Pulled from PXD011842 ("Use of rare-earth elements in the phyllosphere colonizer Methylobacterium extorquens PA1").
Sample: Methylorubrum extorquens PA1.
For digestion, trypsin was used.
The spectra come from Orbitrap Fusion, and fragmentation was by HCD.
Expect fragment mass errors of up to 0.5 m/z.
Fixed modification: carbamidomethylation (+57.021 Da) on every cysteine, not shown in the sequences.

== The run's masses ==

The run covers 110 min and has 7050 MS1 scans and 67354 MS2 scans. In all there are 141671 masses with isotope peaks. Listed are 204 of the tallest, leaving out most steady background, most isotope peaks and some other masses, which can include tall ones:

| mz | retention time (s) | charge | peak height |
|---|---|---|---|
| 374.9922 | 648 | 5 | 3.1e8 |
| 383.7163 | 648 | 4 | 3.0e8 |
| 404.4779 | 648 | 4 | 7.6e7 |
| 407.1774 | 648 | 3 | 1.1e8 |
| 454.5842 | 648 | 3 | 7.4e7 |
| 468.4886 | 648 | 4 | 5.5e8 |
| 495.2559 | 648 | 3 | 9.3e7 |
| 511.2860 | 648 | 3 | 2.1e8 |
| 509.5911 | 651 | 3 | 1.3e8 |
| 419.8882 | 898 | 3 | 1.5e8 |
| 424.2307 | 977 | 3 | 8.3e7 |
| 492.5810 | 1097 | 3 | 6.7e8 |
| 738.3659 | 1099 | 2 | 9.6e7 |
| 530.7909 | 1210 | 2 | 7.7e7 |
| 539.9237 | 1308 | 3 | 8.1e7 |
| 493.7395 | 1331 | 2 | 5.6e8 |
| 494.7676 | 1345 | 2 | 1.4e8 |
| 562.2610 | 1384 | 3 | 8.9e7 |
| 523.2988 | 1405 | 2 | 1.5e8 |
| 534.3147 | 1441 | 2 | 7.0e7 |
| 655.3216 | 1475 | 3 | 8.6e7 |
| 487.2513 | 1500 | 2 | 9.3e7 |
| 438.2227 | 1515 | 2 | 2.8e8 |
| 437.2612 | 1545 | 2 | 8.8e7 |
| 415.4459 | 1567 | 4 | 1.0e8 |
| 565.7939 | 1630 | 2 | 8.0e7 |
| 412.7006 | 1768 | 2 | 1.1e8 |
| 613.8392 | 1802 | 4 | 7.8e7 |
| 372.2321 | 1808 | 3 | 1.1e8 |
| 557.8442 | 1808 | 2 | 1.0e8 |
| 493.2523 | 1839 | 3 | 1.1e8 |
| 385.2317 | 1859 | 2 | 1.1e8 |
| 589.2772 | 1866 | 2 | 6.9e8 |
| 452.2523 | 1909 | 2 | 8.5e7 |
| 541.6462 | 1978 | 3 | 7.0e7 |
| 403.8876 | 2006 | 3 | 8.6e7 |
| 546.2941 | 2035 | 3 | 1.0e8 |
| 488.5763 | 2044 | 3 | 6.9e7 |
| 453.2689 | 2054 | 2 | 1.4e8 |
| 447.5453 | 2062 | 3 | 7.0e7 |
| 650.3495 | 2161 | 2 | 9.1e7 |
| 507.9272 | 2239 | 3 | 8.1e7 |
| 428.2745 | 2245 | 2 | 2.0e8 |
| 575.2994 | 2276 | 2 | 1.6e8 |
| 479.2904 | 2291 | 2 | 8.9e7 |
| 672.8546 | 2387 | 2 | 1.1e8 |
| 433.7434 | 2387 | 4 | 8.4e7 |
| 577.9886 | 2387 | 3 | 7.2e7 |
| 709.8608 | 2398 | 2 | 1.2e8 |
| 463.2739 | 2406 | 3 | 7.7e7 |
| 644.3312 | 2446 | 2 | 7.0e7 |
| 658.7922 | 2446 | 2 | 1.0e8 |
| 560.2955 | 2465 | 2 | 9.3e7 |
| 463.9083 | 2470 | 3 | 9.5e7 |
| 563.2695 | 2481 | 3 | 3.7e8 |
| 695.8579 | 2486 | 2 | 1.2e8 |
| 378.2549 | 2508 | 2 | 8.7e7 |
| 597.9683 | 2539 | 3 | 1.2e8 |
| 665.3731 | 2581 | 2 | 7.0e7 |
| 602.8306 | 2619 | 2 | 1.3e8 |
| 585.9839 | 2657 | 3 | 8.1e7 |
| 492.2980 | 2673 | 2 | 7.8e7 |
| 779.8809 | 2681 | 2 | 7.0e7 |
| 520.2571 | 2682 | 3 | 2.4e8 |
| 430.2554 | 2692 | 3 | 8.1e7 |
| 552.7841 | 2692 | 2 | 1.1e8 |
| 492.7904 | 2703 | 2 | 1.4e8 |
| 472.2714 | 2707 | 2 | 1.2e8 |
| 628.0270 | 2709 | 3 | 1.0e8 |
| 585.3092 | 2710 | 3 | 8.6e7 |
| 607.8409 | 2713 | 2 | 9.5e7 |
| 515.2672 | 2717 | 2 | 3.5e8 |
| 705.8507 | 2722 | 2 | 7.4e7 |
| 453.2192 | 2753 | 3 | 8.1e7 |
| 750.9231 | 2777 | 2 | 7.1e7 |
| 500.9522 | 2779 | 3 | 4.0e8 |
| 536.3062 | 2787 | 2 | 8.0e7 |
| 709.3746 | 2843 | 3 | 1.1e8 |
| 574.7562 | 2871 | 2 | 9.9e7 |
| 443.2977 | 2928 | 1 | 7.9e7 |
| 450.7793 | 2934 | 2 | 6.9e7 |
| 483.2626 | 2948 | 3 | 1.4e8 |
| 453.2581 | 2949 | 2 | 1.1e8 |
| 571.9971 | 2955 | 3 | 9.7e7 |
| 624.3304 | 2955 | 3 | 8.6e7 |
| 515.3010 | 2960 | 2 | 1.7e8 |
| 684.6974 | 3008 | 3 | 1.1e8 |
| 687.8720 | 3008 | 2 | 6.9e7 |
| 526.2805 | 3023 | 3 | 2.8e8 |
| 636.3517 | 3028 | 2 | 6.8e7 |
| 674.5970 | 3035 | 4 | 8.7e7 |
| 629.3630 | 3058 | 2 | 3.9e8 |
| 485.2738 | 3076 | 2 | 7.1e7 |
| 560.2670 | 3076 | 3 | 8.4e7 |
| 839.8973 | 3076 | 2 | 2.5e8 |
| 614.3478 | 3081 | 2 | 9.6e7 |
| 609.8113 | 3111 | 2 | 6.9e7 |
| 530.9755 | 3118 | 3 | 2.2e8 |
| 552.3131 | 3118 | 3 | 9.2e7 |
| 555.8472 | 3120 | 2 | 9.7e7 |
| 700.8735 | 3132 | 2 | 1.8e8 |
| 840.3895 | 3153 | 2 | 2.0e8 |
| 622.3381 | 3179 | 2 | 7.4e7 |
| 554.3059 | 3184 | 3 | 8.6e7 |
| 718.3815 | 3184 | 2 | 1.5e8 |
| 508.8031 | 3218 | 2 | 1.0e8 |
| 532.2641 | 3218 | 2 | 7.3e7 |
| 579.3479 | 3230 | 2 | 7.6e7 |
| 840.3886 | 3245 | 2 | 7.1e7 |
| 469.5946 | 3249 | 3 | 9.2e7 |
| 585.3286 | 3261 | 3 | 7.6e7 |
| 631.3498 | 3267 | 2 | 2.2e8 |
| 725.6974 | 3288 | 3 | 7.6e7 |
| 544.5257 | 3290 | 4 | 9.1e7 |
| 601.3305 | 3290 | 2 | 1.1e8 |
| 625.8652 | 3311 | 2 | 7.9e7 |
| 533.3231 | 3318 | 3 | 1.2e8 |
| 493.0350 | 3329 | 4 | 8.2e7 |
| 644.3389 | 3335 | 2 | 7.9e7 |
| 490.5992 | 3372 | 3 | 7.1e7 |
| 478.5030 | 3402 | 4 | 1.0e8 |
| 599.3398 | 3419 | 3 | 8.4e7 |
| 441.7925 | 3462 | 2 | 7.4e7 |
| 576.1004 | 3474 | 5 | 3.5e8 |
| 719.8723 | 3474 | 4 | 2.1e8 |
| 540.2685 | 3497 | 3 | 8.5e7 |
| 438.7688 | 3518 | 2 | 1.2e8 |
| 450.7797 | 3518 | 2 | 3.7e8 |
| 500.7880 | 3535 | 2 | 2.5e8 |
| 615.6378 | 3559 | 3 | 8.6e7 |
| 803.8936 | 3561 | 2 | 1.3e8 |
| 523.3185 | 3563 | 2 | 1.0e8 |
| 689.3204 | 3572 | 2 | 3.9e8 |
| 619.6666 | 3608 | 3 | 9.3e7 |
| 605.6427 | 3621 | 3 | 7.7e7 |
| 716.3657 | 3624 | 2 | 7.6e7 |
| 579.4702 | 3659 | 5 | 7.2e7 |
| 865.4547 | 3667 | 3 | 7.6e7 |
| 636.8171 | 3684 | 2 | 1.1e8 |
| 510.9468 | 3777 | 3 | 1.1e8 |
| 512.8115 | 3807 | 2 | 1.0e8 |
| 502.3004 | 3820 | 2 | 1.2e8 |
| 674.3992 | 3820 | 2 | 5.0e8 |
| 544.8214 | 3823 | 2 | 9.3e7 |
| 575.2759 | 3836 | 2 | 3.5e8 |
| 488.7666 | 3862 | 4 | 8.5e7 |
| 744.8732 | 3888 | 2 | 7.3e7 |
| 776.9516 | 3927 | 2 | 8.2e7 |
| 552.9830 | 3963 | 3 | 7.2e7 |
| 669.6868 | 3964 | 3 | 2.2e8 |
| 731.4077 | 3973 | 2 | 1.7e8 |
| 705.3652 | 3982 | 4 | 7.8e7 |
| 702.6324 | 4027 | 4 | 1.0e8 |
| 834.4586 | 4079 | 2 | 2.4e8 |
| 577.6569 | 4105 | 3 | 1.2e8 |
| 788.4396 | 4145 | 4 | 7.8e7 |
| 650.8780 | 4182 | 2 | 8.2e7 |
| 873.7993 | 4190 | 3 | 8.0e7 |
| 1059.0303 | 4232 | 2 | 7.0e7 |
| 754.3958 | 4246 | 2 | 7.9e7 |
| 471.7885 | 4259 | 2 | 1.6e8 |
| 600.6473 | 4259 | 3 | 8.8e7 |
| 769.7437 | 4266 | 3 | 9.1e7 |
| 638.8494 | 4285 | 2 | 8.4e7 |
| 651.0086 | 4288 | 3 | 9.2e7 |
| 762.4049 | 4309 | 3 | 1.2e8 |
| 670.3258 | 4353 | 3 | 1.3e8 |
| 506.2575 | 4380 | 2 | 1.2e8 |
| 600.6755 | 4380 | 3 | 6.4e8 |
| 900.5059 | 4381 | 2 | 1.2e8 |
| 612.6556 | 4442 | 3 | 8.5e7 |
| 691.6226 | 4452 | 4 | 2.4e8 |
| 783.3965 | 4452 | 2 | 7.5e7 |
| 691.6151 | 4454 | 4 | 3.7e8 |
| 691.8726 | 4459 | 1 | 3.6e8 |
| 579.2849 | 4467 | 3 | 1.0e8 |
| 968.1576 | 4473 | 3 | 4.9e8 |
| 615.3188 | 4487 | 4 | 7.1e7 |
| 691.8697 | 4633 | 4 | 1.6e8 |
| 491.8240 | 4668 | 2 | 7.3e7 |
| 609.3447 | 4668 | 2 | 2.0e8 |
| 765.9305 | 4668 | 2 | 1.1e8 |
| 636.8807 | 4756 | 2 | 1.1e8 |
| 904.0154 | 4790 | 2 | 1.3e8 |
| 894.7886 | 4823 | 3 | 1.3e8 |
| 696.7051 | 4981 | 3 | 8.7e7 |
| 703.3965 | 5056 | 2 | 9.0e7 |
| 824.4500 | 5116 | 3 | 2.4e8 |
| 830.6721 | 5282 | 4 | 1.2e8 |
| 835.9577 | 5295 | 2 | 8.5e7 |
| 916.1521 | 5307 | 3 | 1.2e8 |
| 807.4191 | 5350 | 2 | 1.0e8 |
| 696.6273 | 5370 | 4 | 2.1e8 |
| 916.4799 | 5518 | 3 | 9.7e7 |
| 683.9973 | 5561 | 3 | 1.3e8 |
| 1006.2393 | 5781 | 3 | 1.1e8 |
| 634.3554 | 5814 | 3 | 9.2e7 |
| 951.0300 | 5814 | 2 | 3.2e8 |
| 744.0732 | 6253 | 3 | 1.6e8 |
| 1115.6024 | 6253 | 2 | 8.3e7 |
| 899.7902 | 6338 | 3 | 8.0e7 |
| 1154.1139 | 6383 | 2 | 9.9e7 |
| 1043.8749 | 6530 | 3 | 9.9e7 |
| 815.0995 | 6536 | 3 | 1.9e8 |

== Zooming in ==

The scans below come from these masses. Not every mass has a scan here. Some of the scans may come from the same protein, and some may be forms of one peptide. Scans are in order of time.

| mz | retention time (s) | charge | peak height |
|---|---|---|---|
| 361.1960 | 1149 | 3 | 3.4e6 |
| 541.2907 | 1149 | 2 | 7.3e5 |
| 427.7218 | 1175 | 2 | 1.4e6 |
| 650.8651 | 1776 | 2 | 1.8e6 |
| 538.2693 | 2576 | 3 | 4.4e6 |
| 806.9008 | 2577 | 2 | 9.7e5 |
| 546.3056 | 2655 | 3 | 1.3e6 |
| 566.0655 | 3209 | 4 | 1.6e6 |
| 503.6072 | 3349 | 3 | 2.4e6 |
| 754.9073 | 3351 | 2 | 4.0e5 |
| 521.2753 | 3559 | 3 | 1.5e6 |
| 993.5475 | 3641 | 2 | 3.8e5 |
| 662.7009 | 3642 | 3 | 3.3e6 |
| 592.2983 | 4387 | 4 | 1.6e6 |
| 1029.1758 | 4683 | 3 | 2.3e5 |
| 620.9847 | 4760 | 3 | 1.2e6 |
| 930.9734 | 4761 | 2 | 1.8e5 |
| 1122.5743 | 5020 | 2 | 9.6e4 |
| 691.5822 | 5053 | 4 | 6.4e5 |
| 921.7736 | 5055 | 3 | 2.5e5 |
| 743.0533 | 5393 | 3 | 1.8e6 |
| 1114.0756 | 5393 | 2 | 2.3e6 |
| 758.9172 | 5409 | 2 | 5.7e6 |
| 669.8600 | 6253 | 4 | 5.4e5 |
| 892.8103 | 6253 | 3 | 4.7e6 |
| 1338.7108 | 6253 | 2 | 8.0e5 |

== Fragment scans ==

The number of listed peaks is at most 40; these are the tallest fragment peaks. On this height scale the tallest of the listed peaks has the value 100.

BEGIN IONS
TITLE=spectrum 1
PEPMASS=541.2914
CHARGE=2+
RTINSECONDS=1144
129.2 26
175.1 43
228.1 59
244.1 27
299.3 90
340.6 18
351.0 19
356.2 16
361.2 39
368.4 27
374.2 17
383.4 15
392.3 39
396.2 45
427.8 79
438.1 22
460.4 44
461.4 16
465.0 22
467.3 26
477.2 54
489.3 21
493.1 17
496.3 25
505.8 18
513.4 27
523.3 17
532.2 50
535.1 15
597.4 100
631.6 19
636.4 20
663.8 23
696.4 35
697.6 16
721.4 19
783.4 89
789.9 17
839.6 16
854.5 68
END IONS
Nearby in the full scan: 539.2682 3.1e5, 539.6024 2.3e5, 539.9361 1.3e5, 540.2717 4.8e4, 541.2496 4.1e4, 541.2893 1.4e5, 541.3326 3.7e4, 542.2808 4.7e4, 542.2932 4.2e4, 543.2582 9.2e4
First choice: AGVASVHVADR
Match confidence: 99%
Protein: Sulfite reductase [NADPH] flavoprotein alpha-component (cysJ, A0A2N9ASB8, Methylorubrum extorquens)
Fragment ions: b2 (129.2); y1 (175.1); b3 (228.1); b4 (299.3); y3 (361.2); b5-H2O (368.4); y7^2 (392.3); y8^2 (427.8); y4 (460.4); y4 M+1 (461.4); b6-H2O (467.3); y9^2 (477.2); y10^2 (505.8); precursor-H2O^2 (532.2); y5 (597.4); y6 (696.4); y6 M+1 (697.6); b8 (721.4); y7 (783.4); y8 (854.5)

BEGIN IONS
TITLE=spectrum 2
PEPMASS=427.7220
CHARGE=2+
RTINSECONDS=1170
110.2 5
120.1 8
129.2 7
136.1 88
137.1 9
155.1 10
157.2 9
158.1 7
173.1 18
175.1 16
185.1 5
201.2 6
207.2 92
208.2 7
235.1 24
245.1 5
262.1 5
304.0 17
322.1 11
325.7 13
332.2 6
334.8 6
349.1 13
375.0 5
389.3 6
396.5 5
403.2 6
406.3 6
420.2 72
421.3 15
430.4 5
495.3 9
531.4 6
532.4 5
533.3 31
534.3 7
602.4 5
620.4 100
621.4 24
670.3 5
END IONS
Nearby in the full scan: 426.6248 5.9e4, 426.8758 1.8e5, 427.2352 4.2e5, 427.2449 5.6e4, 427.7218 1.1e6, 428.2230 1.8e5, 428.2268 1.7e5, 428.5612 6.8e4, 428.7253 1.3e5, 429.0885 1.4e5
First choice: AYSIASSR
Match confidence: 99%
Protein: Sulfite reductase [NADPH] flavoprotein alpha-component (cysJ, A0A2N9ASB8, Methylorubrum extorquens)
Fragment ions: immonium Y (136.1); y1-H2O (157.2); y1 (175.1); a2 (207.2); b2 (235.1); y2-NH3 (245.1); y2 (262.1); b3-H2O (304.0); b3 (322.1); y3-NH3 (332.2); y3 (349.1); y4-NH3 (403.2); y4 (420.2); y4 M+1 (421.3); y5 (533.3); y5 M+1 (534.3); y6-H2O (602.4); y6 (620.4); y6 M+1 (621.4)

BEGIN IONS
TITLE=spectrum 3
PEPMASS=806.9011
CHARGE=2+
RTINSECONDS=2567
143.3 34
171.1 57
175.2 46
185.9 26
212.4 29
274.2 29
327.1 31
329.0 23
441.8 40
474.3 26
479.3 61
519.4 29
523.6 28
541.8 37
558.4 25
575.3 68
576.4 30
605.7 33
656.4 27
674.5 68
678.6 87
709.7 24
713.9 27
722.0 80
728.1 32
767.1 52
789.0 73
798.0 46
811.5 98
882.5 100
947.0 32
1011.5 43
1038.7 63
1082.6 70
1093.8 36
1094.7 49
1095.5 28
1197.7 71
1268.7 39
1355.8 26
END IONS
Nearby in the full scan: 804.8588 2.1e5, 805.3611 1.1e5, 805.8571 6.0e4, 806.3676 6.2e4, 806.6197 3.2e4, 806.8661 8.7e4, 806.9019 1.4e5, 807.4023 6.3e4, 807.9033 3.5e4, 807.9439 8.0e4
First choice: GLSSADAEAHVASLER
Match confidence: 99%
Protein: Sulfite reductase [NADPH] flavoprotein alpha-component (cysJ, A0A2N9ASB8, Methylorubrum extorquens)
Fragment ions: a2 (143.3); b2 (171.1); y1 (175.2); b4-H2O (327.1); y8^2 (441.8); y10^2 (541.8); y5-NH3 (558.4); y5 (575.3); y5 M+1 (576.4); y6-H2O (656.4); y6 (674.5); y13^2 (678.6); y14^2 (722.0); precursor-H2O^2 (798.0); y7 (811.5); y8 (882.5); y9 (1011.5); y10 (1082.6); y11 (1197.7); y12 (1268.7); y13 (1355.8)

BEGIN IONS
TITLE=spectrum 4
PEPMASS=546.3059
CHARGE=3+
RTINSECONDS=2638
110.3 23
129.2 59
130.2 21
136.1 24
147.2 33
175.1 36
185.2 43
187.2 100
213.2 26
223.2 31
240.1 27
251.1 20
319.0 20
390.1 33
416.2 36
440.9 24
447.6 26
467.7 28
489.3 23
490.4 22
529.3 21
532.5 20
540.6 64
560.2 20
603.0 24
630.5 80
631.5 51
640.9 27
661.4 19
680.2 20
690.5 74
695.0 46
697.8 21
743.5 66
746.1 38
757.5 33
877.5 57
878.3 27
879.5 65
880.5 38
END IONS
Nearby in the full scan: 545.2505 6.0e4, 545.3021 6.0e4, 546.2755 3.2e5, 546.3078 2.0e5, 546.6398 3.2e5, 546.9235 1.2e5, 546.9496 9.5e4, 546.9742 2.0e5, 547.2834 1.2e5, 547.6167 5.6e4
First choice: KEVGDEVHLTIAAVR
Match confidence: 99%
Protein: Sulfite reductase [NADPH] flavoprotein alpha-component (cysJ, A0A2N9ASB8, Methylorubrum extorquens)
Fragment ions: y1 (175.1); b2-H2O (240.1); y4 (416.2); y8^2 (440.9); b8^2 (447.6); y5 or b5 (529.3); precursor-H2O^3 (540.6); y6 (630.5); y12^2 (640.9); y13^2 (690.5); y7 (743.5); b7 (757.5)

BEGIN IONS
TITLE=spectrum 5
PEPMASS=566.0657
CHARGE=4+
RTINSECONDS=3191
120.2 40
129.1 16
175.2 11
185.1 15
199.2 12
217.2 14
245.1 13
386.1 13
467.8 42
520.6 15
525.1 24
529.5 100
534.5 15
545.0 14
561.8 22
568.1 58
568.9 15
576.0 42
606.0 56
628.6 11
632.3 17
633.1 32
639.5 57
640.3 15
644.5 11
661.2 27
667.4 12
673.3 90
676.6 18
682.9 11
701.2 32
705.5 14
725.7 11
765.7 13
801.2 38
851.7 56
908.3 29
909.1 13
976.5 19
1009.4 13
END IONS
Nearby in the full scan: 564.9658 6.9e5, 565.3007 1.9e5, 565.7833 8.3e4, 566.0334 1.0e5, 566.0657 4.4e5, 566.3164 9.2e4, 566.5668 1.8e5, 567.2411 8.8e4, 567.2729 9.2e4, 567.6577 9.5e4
First choice: FPTTLTAEHLNTVTRPLPPR
Match confidence: 99%
Protein: Sulfite reductase [NADPH] flavoprotein alpha-component (cysJ, A0A2N9ASB8, Methylorubrum extorquens)
Fragment ions: immonium F (120.2); y1 (175.2); y3^2 (185.1); a2 (217.2); b2 (245.1); y12^3 (467.8); y14^3 (534.5); y15^3 (568.1); y10^2 (576.0); y16^3 (606.0); y11^2 (632.3); y17^3 (639.5); b6 (661.2); y18^3 (673.3); y12^2 (701.2); y13^2 (765.7); y14^2 (801.2); y15^2 (851.7); y16^2 (908.3); y18^2 (1009.4)

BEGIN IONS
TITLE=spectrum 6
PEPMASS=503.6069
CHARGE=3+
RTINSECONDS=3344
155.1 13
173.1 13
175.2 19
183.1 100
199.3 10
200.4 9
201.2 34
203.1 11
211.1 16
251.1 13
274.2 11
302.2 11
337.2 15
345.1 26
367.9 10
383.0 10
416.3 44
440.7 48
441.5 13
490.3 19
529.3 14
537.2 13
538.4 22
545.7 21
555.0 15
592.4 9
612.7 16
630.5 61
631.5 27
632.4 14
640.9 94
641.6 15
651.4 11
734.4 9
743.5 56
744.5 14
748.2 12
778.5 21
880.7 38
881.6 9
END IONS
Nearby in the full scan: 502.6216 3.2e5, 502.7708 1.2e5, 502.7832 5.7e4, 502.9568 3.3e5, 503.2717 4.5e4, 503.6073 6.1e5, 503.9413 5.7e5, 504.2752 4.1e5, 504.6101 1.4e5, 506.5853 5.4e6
Relative to scan 4, the neutral mass is about 128.10 Da lighter. The peaks in common include scan 4's y1, y4, y6, y7 and y12^2.
First choice: EVGDEVHLTIAAVR
Match confidence: 99%
Protein: Sulfite reductase [NADPH] flavoprotein alpha-component (cysJ, A0A2N9ASB8, Methylorubrum extorquens)
Fragment ions: y3^2 (173.1); y1 (175.2); a2 (201.2); b2-H2O (211.1); y2 (274.2); y3 (345.1); y4 (416.3); y8^2 or b8^2 (440.7); y9^2 (490.3); y5 (529.3); b10-H2O^2 (538.4); y10^2 (555.0); y11^2 (612.7); y6 (630.5); y6 M+1 (631.5); y12^2 (640.9); y7 (743.5); y7 M+1 (744.5); y8 (880.7); y8 M+1 (881.6)

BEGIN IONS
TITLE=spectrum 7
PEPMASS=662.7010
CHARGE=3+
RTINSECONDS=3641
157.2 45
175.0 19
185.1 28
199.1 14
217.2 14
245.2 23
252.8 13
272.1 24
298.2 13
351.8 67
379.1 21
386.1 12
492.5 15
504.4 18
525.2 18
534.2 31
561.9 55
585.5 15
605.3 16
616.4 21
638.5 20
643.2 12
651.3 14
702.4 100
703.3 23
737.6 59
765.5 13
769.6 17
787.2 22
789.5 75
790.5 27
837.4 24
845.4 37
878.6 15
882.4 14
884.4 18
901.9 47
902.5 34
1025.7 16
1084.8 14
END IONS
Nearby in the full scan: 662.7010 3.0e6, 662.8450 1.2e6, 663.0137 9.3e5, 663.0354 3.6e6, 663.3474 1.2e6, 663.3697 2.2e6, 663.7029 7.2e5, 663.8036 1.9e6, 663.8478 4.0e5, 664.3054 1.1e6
First choice: ALLAERDITTLSPTTVER
Match confidence: 99%
Protein: Sulfite reductase [NADPH] flavoprotein alpha-component (cysJ, A0A2N9ASB8, Methylorubrum extorquens)
Fragment ions: a2 (157.2); y1 (175.0); b2 (185.1); y4^2 (252.8); b3 (298.2); y6^2 (351.8); b9^2 (492.5); y4 (504.4); y5 (605.3); b12^2 (643.2); y6 (702.4); y6 M+1 (703.3); b7 (769.6); y7 (789.5); y7 M+1 (790.5); y15^2 (845.4); b8 (882.4); y8-H2O (884.4); y16^2 (901.9); y8 (902.5); b10 (1084.8)

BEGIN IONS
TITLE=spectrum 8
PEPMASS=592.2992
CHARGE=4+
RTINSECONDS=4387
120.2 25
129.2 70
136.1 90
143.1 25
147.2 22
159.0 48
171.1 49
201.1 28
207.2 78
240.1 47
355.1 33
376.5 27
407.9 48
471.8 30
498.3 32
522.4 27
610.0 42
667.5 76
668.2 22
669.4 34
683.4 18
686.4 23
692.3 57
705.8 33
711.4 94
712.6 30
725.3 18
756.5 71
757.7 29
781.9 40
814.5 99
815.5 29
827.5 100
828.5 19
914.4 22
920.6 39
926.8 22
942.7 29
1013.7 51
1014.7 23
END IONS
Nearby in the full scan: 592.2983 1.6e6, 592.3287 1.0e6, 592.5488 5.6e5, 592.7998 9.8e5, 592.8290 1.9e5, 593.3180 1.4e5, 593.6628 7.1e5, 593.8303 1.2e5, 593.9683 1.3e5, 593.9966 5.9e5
First choice: AYDRADLDLDFEKPAAEWIK
Match confidence: 90%
Protein: a variant or close relative of Sulfite reductase [NADPH] flavoprotein alpha-component (cysJ, A0A2N9ASB8, Methylorubrum extorquens)
Fragment ions: immonium F (120.2); y1-H2O (129.2); immonium Y (136.1); y1 (147.2); immonium W (159.0); a2 (207.2); y7^2 (407.9); y8^2 (471.8); y10^2 (610.0); y11^2 (667.5); b6 (692.3); y7 (814.5); y7 M+1 (815.5); b8 (920.6); y8 (942.7)

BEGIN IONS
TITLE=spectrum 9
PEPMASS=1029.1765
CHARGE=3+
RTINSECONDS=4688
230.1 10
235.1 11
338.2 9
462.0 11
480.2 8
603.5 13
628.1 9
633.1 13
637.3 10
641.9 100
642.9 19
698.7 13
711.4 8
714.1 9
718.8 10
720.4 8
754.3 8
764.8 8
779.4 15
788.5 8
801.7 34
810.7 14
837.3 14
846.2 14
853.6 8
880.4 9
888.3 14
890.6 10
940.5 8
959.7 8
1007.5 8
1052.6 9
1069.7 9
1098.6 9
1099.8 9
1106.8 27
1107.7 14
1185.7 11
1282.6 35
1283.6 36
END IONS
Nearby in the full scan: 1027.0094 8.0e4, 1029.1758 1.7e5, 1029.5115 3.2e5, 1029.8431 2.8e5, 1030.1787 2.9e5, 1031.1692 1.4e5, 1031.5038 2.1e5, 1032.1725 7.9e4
First choice: YALAALAERFPAEDTAIPSGTSSEEAVYR
Match confidence: 90%
Protein: histidine kinase (KEC54_22770, A0AAX3WCC5, Methylorubrum extorquens)
Fragment ions: b2 (235.1); y2 (338.2); b9^2 (480.2); b6 (603.5); y5 (637.3); y12^2 (641.9); y13^2 (698.7); b15-H2O^2 (801.7); b15^2 (810.7); b16^2 (846.2); y7 (853.6); y8 (940.5); b9 (959.7); y10 (1098.6); b10 (1106.8); b10 M+1 (1107.7); y11 (1185.7); y12 (1282.6)

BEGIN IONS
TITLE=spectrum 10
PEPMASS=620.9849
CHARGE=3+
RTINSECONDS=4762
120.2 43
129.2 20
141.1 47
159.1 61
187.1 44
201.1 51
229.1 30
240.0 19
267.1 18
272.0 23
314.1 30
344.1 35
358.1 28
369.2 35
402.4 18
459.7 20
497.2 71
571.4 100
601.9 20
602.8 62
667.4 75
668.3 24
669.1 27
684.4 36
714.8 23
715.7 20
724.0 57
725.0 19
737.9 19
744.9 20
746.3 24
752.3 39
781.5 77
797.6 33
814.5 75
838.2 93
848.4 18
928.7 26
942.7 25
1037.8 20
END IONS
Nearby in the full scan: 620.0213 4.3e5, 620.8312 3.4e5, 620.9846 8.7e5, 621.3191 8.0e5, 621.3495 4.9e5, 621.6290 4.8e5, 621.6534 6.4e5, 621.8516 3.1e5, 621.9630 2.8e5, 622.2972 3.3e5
Against scan 8, this peptide measures about 505.23 Da lighter. Recurring here: that scan's y7, y8 and y11^2. Moved by the same mass: that scan's b6 to 187.1 (b2 here).
First choice: ADLDLDFEKPAAEWIK
Match confidence: 90%
Protein: a variant or close relative of Sulfite reductase [NADPH] flavoprotein alpha-component (cysJ, A0A2N9ASB8, Methylorubrum extorquens)
Fragment ions: immonium F (120.2); y1-H2O (129.2); immonium W (159.1); b2 (187.1); y9^3 (358.1); y11^2 (667.4); y12^2 (724.0); y13^2 (781.5); y7 (814.5); y14^2 (838.2); y8 (942.7)

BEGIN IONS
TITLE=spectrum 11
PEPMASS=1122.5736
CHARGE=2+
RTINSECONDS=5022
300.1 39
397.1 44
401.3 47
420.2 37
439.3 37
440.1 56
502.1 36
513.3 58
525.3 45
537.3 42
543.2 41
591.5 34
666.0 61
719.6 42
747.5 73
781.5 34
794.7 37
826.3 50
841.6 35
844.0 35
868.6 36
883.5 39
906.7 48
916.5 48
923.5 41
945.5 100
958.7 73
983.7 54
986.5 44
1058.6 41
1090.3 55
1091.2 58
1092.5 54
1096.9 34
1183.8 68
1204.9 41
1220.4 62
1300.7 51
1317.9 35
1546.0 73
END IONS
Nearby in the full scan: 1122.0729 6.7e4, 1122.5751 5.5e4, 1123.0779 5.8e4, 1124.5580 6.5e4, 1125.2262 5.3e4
First choice: LPSDPSTDIIM[+15.9949]VGPGTGVAPFR via the M+1 peak
Match confidence: 45%
Protein: Sulfite reductase [NADPH] flavoprotein alpha-component (cysJ, A0A2N9ASB8, Methylorubrum extorquens), if the peptide is right
Fragment ions: y3-H2O (401.3); y7 (747.5); y10 (958.7); y12 (1204.9); y13 (1317.9); y15 (1546.0)

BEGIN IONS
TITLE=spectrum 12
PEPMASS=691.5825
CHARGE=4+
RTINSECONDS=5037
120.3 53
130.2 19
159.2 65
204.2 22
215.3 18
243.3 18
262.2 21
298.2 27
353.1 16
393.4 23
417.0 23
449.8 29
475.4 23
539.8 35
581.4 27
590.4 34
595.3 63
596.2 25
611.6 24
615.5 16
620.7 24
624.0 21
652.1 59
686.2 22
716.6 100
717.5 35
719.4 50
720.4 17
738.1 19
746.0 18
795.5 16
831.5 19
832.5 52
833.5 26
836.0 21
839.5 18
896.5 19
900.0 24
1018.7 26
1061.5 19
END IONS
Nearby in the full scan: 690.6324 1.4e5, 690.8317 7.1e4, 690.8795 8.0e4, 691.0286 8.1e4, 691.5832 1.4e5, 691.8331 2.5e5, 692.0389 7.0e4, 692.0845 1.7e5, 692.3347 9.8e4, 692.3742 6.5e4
First choice: HFTHDFLYQLEWQDALEDGSLAK
Match confidence: 99%
Protein: Sulfite reductase [NADPH] flavoprotein alpha-component (cysJ, A0A2N9ASB8, Methylorubrum extorquens)
Fragment ions: immonium F (120.3); y1-NH3 (130.2); immonium W (159.2); b4^2 (262.2); b6^2 (393.4); y8^2 (417.0); b7^2 (449.8); y5 (475.4); y6 (590.4); b9^2 (595.3); b10^2 (652.1); b11^2 (716.6); y7 (719.4); y7 M+1 (720.4); y8 (832.5); y8 M+1 (833.5); y10 (1018.7); b8 (1061.5)

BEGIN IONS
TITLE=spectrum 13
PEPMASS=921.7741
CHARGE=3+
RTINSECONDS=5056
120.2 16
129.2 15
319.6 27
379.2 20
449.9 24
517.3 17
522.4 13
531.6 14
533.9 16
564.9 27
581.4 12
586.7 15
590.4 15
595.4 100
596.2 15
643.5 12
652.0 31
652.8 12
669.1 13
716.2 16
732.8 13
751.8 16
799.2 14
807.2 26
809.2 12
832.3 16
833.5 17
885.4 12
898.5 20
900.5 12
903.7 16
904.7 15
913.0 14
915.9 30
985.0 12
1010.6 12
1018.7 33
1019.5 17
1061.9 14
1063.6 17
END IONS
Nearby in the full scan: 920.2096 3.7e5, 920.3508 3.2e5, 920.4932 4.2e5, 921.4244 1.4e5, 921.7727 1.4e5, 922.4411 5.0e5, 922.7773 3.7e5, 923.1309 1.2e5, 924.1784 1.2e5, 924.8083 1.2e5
The same neutral mass as scan 12, at another charge and at about the same time. Recurring here: scan 12's b7^2, b9^2, b10^2, b11^2, y6 and y10.
First choice: HFTHDFLYQLEWQDALEDGSLAK
Match confidence: 99%
Protein: Sulfite reductase [NADPH] flavoprotein alpha-component (cysJ, A0A2N9ASB8, Methylorubrum extorquens)
Fragment ions: immonium F (120.2); y1-H2O (129.2); b7^2 (449.9); b8^2 (531.6); y11-H2O^2 (564.9); y6 (590.4); b9^2 (595.4); b10^2 (652.0); b11^2 (716.2); b7 (898.5); y9 (903.7); precursor-H2O^3 (915.9); y10 (1018.7); y10 M+1 (1019.5); y18^2 (1063.6)

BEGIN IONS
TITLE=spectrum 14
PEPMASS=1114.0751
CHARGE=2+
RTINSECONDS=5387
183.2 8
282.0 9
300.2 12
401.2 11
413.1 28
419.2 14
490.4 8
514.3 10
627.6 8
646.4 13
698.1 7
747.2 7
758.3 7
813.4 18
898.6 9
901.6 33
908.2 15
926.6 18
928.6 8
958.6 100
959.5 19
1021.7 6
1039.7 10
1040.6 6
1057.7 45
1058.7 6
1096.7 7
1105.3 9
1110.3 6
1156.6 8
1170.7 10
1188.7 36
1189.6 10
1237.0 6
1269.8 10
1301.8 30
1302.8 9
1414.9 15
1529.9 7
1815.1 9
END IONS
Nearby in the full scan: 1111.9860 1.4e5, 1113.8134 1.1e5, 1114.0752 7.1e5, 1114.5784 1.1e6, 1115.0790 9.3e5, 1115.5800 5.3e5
First choice: LPSDPSTDIIMVGPGTGVAPFR
Match confidence: 99%
Protein: Sulfite reductase [NADPH] flavoprotein alpha-component (cysJ, A0A2N9ASB8, Methylorubrum extorquens)
Fragment ions: a2 (183.2); b4 (413.1); y3 (419.2); y4 (490.4); y6 (646.4); b8 (813.4); a9 (898.6); y9 (901.6); y18^2 (908.2); b9 (926.6); y10 (958.6); y10 M+1 (959.5); b10-H2O (1021.7); b10 or y11-H2O (1039.7); y11 (1057.7); y11 M+1 (1058.7); precursor-H2O^2 (1105.3); b11 (1170.7); y12 (1188.7); y12 M+1 (1189.6); b12 (1269.8); y13 (1301.8); y13 M+1 (1302.8); y14 (1414.9); y15 (1529.9); y18 (1815.1)

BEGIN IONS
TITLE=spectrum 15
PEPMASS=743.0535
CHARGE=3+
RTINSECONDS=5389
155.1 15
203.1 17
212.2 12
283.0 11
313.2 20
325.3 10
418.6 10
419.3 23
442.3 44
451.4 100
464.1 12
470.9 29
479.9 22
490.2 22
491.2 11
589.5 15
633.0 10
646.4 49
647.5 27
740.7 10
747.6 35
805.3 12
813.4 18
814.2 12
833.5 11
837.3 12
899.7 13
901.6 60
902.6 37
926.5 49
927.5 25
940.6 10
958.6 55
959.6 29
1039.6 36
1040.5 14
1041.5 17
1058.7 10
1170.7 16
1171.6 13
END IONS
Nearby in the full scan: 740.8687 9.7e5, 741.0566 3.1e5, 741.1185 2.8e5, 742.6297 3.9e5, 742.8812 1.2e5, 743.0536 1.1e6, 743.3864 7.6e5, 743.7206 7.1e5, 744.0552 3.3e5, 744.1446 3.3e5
The same neutral mass as scan 14, at another charge and at about the same time. Recurring here: scan 14's b8, b9, b11, y3, y4, y6, y9 and y10.
First choice: LPSDPSTDIIMVGPGTGVAPFR
Match confidence: 99%
Protein: Sulfite reductase [NADPH] flavoprotein alpha-component (cysJ, A0A2N9ASB8, Methylorubrum extorquens)
Fragment ions: y3 (419.3); y9^2 (451.4); y10^2 (479.9); y4 (490.2); y5 (589.5); y6 (646.4); y6 M+1 (647.5); y7 (747.6); b8 (813.4); y9 (901.6); y9 M+1 (902.6); b9 (926.5); b9 M+1 (927.5); y10-H2O (940.6); y10 (958.6); y10 M+1 (959.6); b10 (1039.6); b10 M+1 (1040.5); b11 (1170.7); b11 M+1 (1171.6)

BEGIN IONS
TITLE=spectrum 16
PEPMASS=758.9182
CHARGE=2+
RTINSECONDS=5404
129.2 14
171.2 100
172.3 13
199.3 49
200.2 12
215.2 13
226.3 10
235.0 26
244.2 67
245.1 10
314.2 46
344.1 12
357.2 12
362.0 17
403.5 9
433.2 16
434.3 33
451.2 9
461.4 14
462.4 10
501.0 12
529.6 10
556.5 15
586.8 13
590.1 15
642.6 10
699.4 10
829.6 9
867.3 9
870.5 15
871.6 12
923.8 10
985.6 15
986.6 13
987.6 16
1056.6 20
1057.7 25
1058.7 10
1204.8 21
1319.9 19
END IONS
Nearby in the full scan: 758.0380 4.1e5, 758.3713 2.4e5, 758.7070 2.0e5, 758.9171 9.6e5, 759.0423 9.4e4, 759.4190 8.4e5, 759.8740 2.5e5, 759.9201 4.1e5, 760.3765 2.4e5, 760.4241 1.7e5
First choice: VVDFADLDLATLPK
Match confidence: 99%
Protein: Sulfite reductase [NADPH] flavoprotein alpha-component (cysJ, A0A2N9ASB8, Methylorubrum extorquens)
Fragment ions: a2 (171.2); b2 (199.3); y2 (244.2); b3 (314.2); y3 (357.2); a4 (433.2); b4 (461.4); y6 (642.6); y8 (870.5); y9 (985.6); y10 (1056.6)

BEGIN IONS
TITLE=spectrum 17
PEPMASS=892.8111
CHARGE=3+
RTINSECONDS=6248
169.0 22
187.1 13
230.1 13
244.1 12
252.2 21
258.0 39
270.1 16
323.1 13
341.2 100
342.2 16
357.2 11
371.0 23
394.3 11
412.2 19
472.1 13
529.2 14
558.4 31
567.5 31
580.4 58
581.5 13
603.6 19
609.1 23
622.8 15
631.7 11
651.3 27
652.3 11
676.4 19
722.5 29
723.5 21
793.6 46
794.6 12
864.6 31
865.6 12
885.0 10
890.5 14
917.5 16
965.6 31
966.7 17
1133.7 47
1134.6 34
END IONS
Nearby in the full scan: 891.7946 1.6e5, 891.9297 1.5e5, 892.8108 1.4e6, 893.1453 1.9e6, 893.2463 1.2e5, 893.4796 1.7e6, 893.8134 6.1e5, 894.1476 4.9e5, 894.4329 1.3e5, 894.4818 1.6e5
First choice: AWLTGFLAGLDAAAGQPATAAAAPAAPPK
Match confidence: 99%
Protein: Sulfite reductase [NADPH] flavoprotein alpha-component (cysJ, A0A2N9ASB8, Methylorubrum extorquens)
Fragment ions: a2 (230.1); y2 (244.1); b2 (258.0); y3 (341.2); y4-H2O (394.3); y4 (412.2); b4 (472.1); b5 (529.2); y13^2 (567.5); y6 (580.4); y6 M+1 (581.5); y14^2 (631.7); y7 (651.3); y7 M+1 (652.3); b6 (676.4); y8 (722.5); y9 (793.6); y9 M+1 (794.6); y10 (864.6); y10 M+1 (865.6); b9 (917.5); y11 (965.6); y11 M+1 (966.7); y13 (1133.7); y13 M+1 (1134.6)

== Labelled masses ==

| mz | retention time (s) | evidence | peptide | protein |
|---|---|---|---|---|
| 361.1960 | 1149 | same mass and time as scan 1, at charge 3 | AGVASVHVADR | cysJ |
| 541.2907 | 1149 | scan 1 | AGVASVHVADR | cysJ |
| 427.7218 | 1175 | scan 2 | AYSIASSR | cysJ |
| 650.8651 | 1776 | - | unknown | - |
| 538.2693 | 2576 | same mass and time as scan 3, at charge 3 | GLSSADAEAHVASLER | cysJ |
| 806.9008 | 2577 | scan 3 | GLSSADAEAHVASLER | cysJ |
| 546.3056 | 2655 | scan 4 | KEVGDEVHLTIAAVR | cysJ |
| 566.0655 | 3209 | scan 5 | FPTTLTAEHLNTVTRPLPPR | cysJ |
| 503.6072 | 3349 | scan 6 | EVGDEVHLTIAAVR | cysJ |
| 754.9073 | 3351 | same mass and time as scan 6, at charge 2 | EVGDEVHLTIAAVR | cysJ |
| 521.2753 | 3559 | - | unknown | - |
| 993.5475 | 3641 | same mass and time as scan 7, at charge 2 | ALLAERDITTLSPTTVER | cysJ |
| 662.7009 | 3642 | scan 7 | ALLAERDITTLSPTTVER | cysJ |
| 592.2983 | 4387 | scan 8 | AYDRADLDLDFEKPAAEWIK | a variant or close relative of cysJ |
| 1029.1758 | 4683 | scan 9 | YALAALAERFPAEDTAIPSGTSSEEAVYR | histidine kinase (A0AAX3WCC5) |
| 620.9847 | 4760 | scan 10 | ADLDLDFEKPAAEWIK | a variant or close relative of cysJ |
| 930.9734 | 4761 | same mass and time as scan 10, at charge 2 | ADLDLDFEKPAAEWIK | a variant or close relative of cysJ |
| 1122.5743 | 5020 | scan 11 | LPSDPSTDIIM[+15.9949]VGPGTGVAPFR via the M+1 peak (only a guess) | cysJ, if the peptide is right |
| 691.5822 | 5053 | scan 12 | HFTHDFLYQLEWQDALEDGSLAK | cysJ |
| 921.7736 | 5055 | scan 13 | HFTHDFLYQLEWQDALEDGSLAK | cysJ |
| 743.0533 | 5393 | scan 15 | LPSDPSTDIIMVGPGTGVAPFR | cysJ |
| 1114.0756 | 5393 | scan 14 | LPSDPSTDIIMVGPGTGVAPFR | cysJ |
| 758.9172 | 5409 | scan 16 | VVDFADLDLATLPK | cysJ |
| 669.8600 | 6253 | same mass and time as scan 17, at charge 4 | AWLTGFLAGLDAAAGQPATAAAAPAAPPK | cysJ |
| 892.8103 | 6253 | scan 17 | AWLTGFLAGLDAAAGQPATAAAAPAAPPK | cysJ |
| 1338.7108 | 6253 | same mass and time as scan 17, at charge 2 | AWLTGFLAGLDAAAGQPATAAAAPAAPPK | cysJ |

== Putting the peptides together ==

- Scans 1, 2, 3, 4, 5, 6, 7, 8, 10, 12, 13, 14, 15, 16 and 17: 13 peptides of Sulfite reductase [NADPH] flavoprotein alpha-component (cysJ, A0A2N9ASB8, Methylorubrum extorquens) or of its close relatives. Scan 11 may belong here too.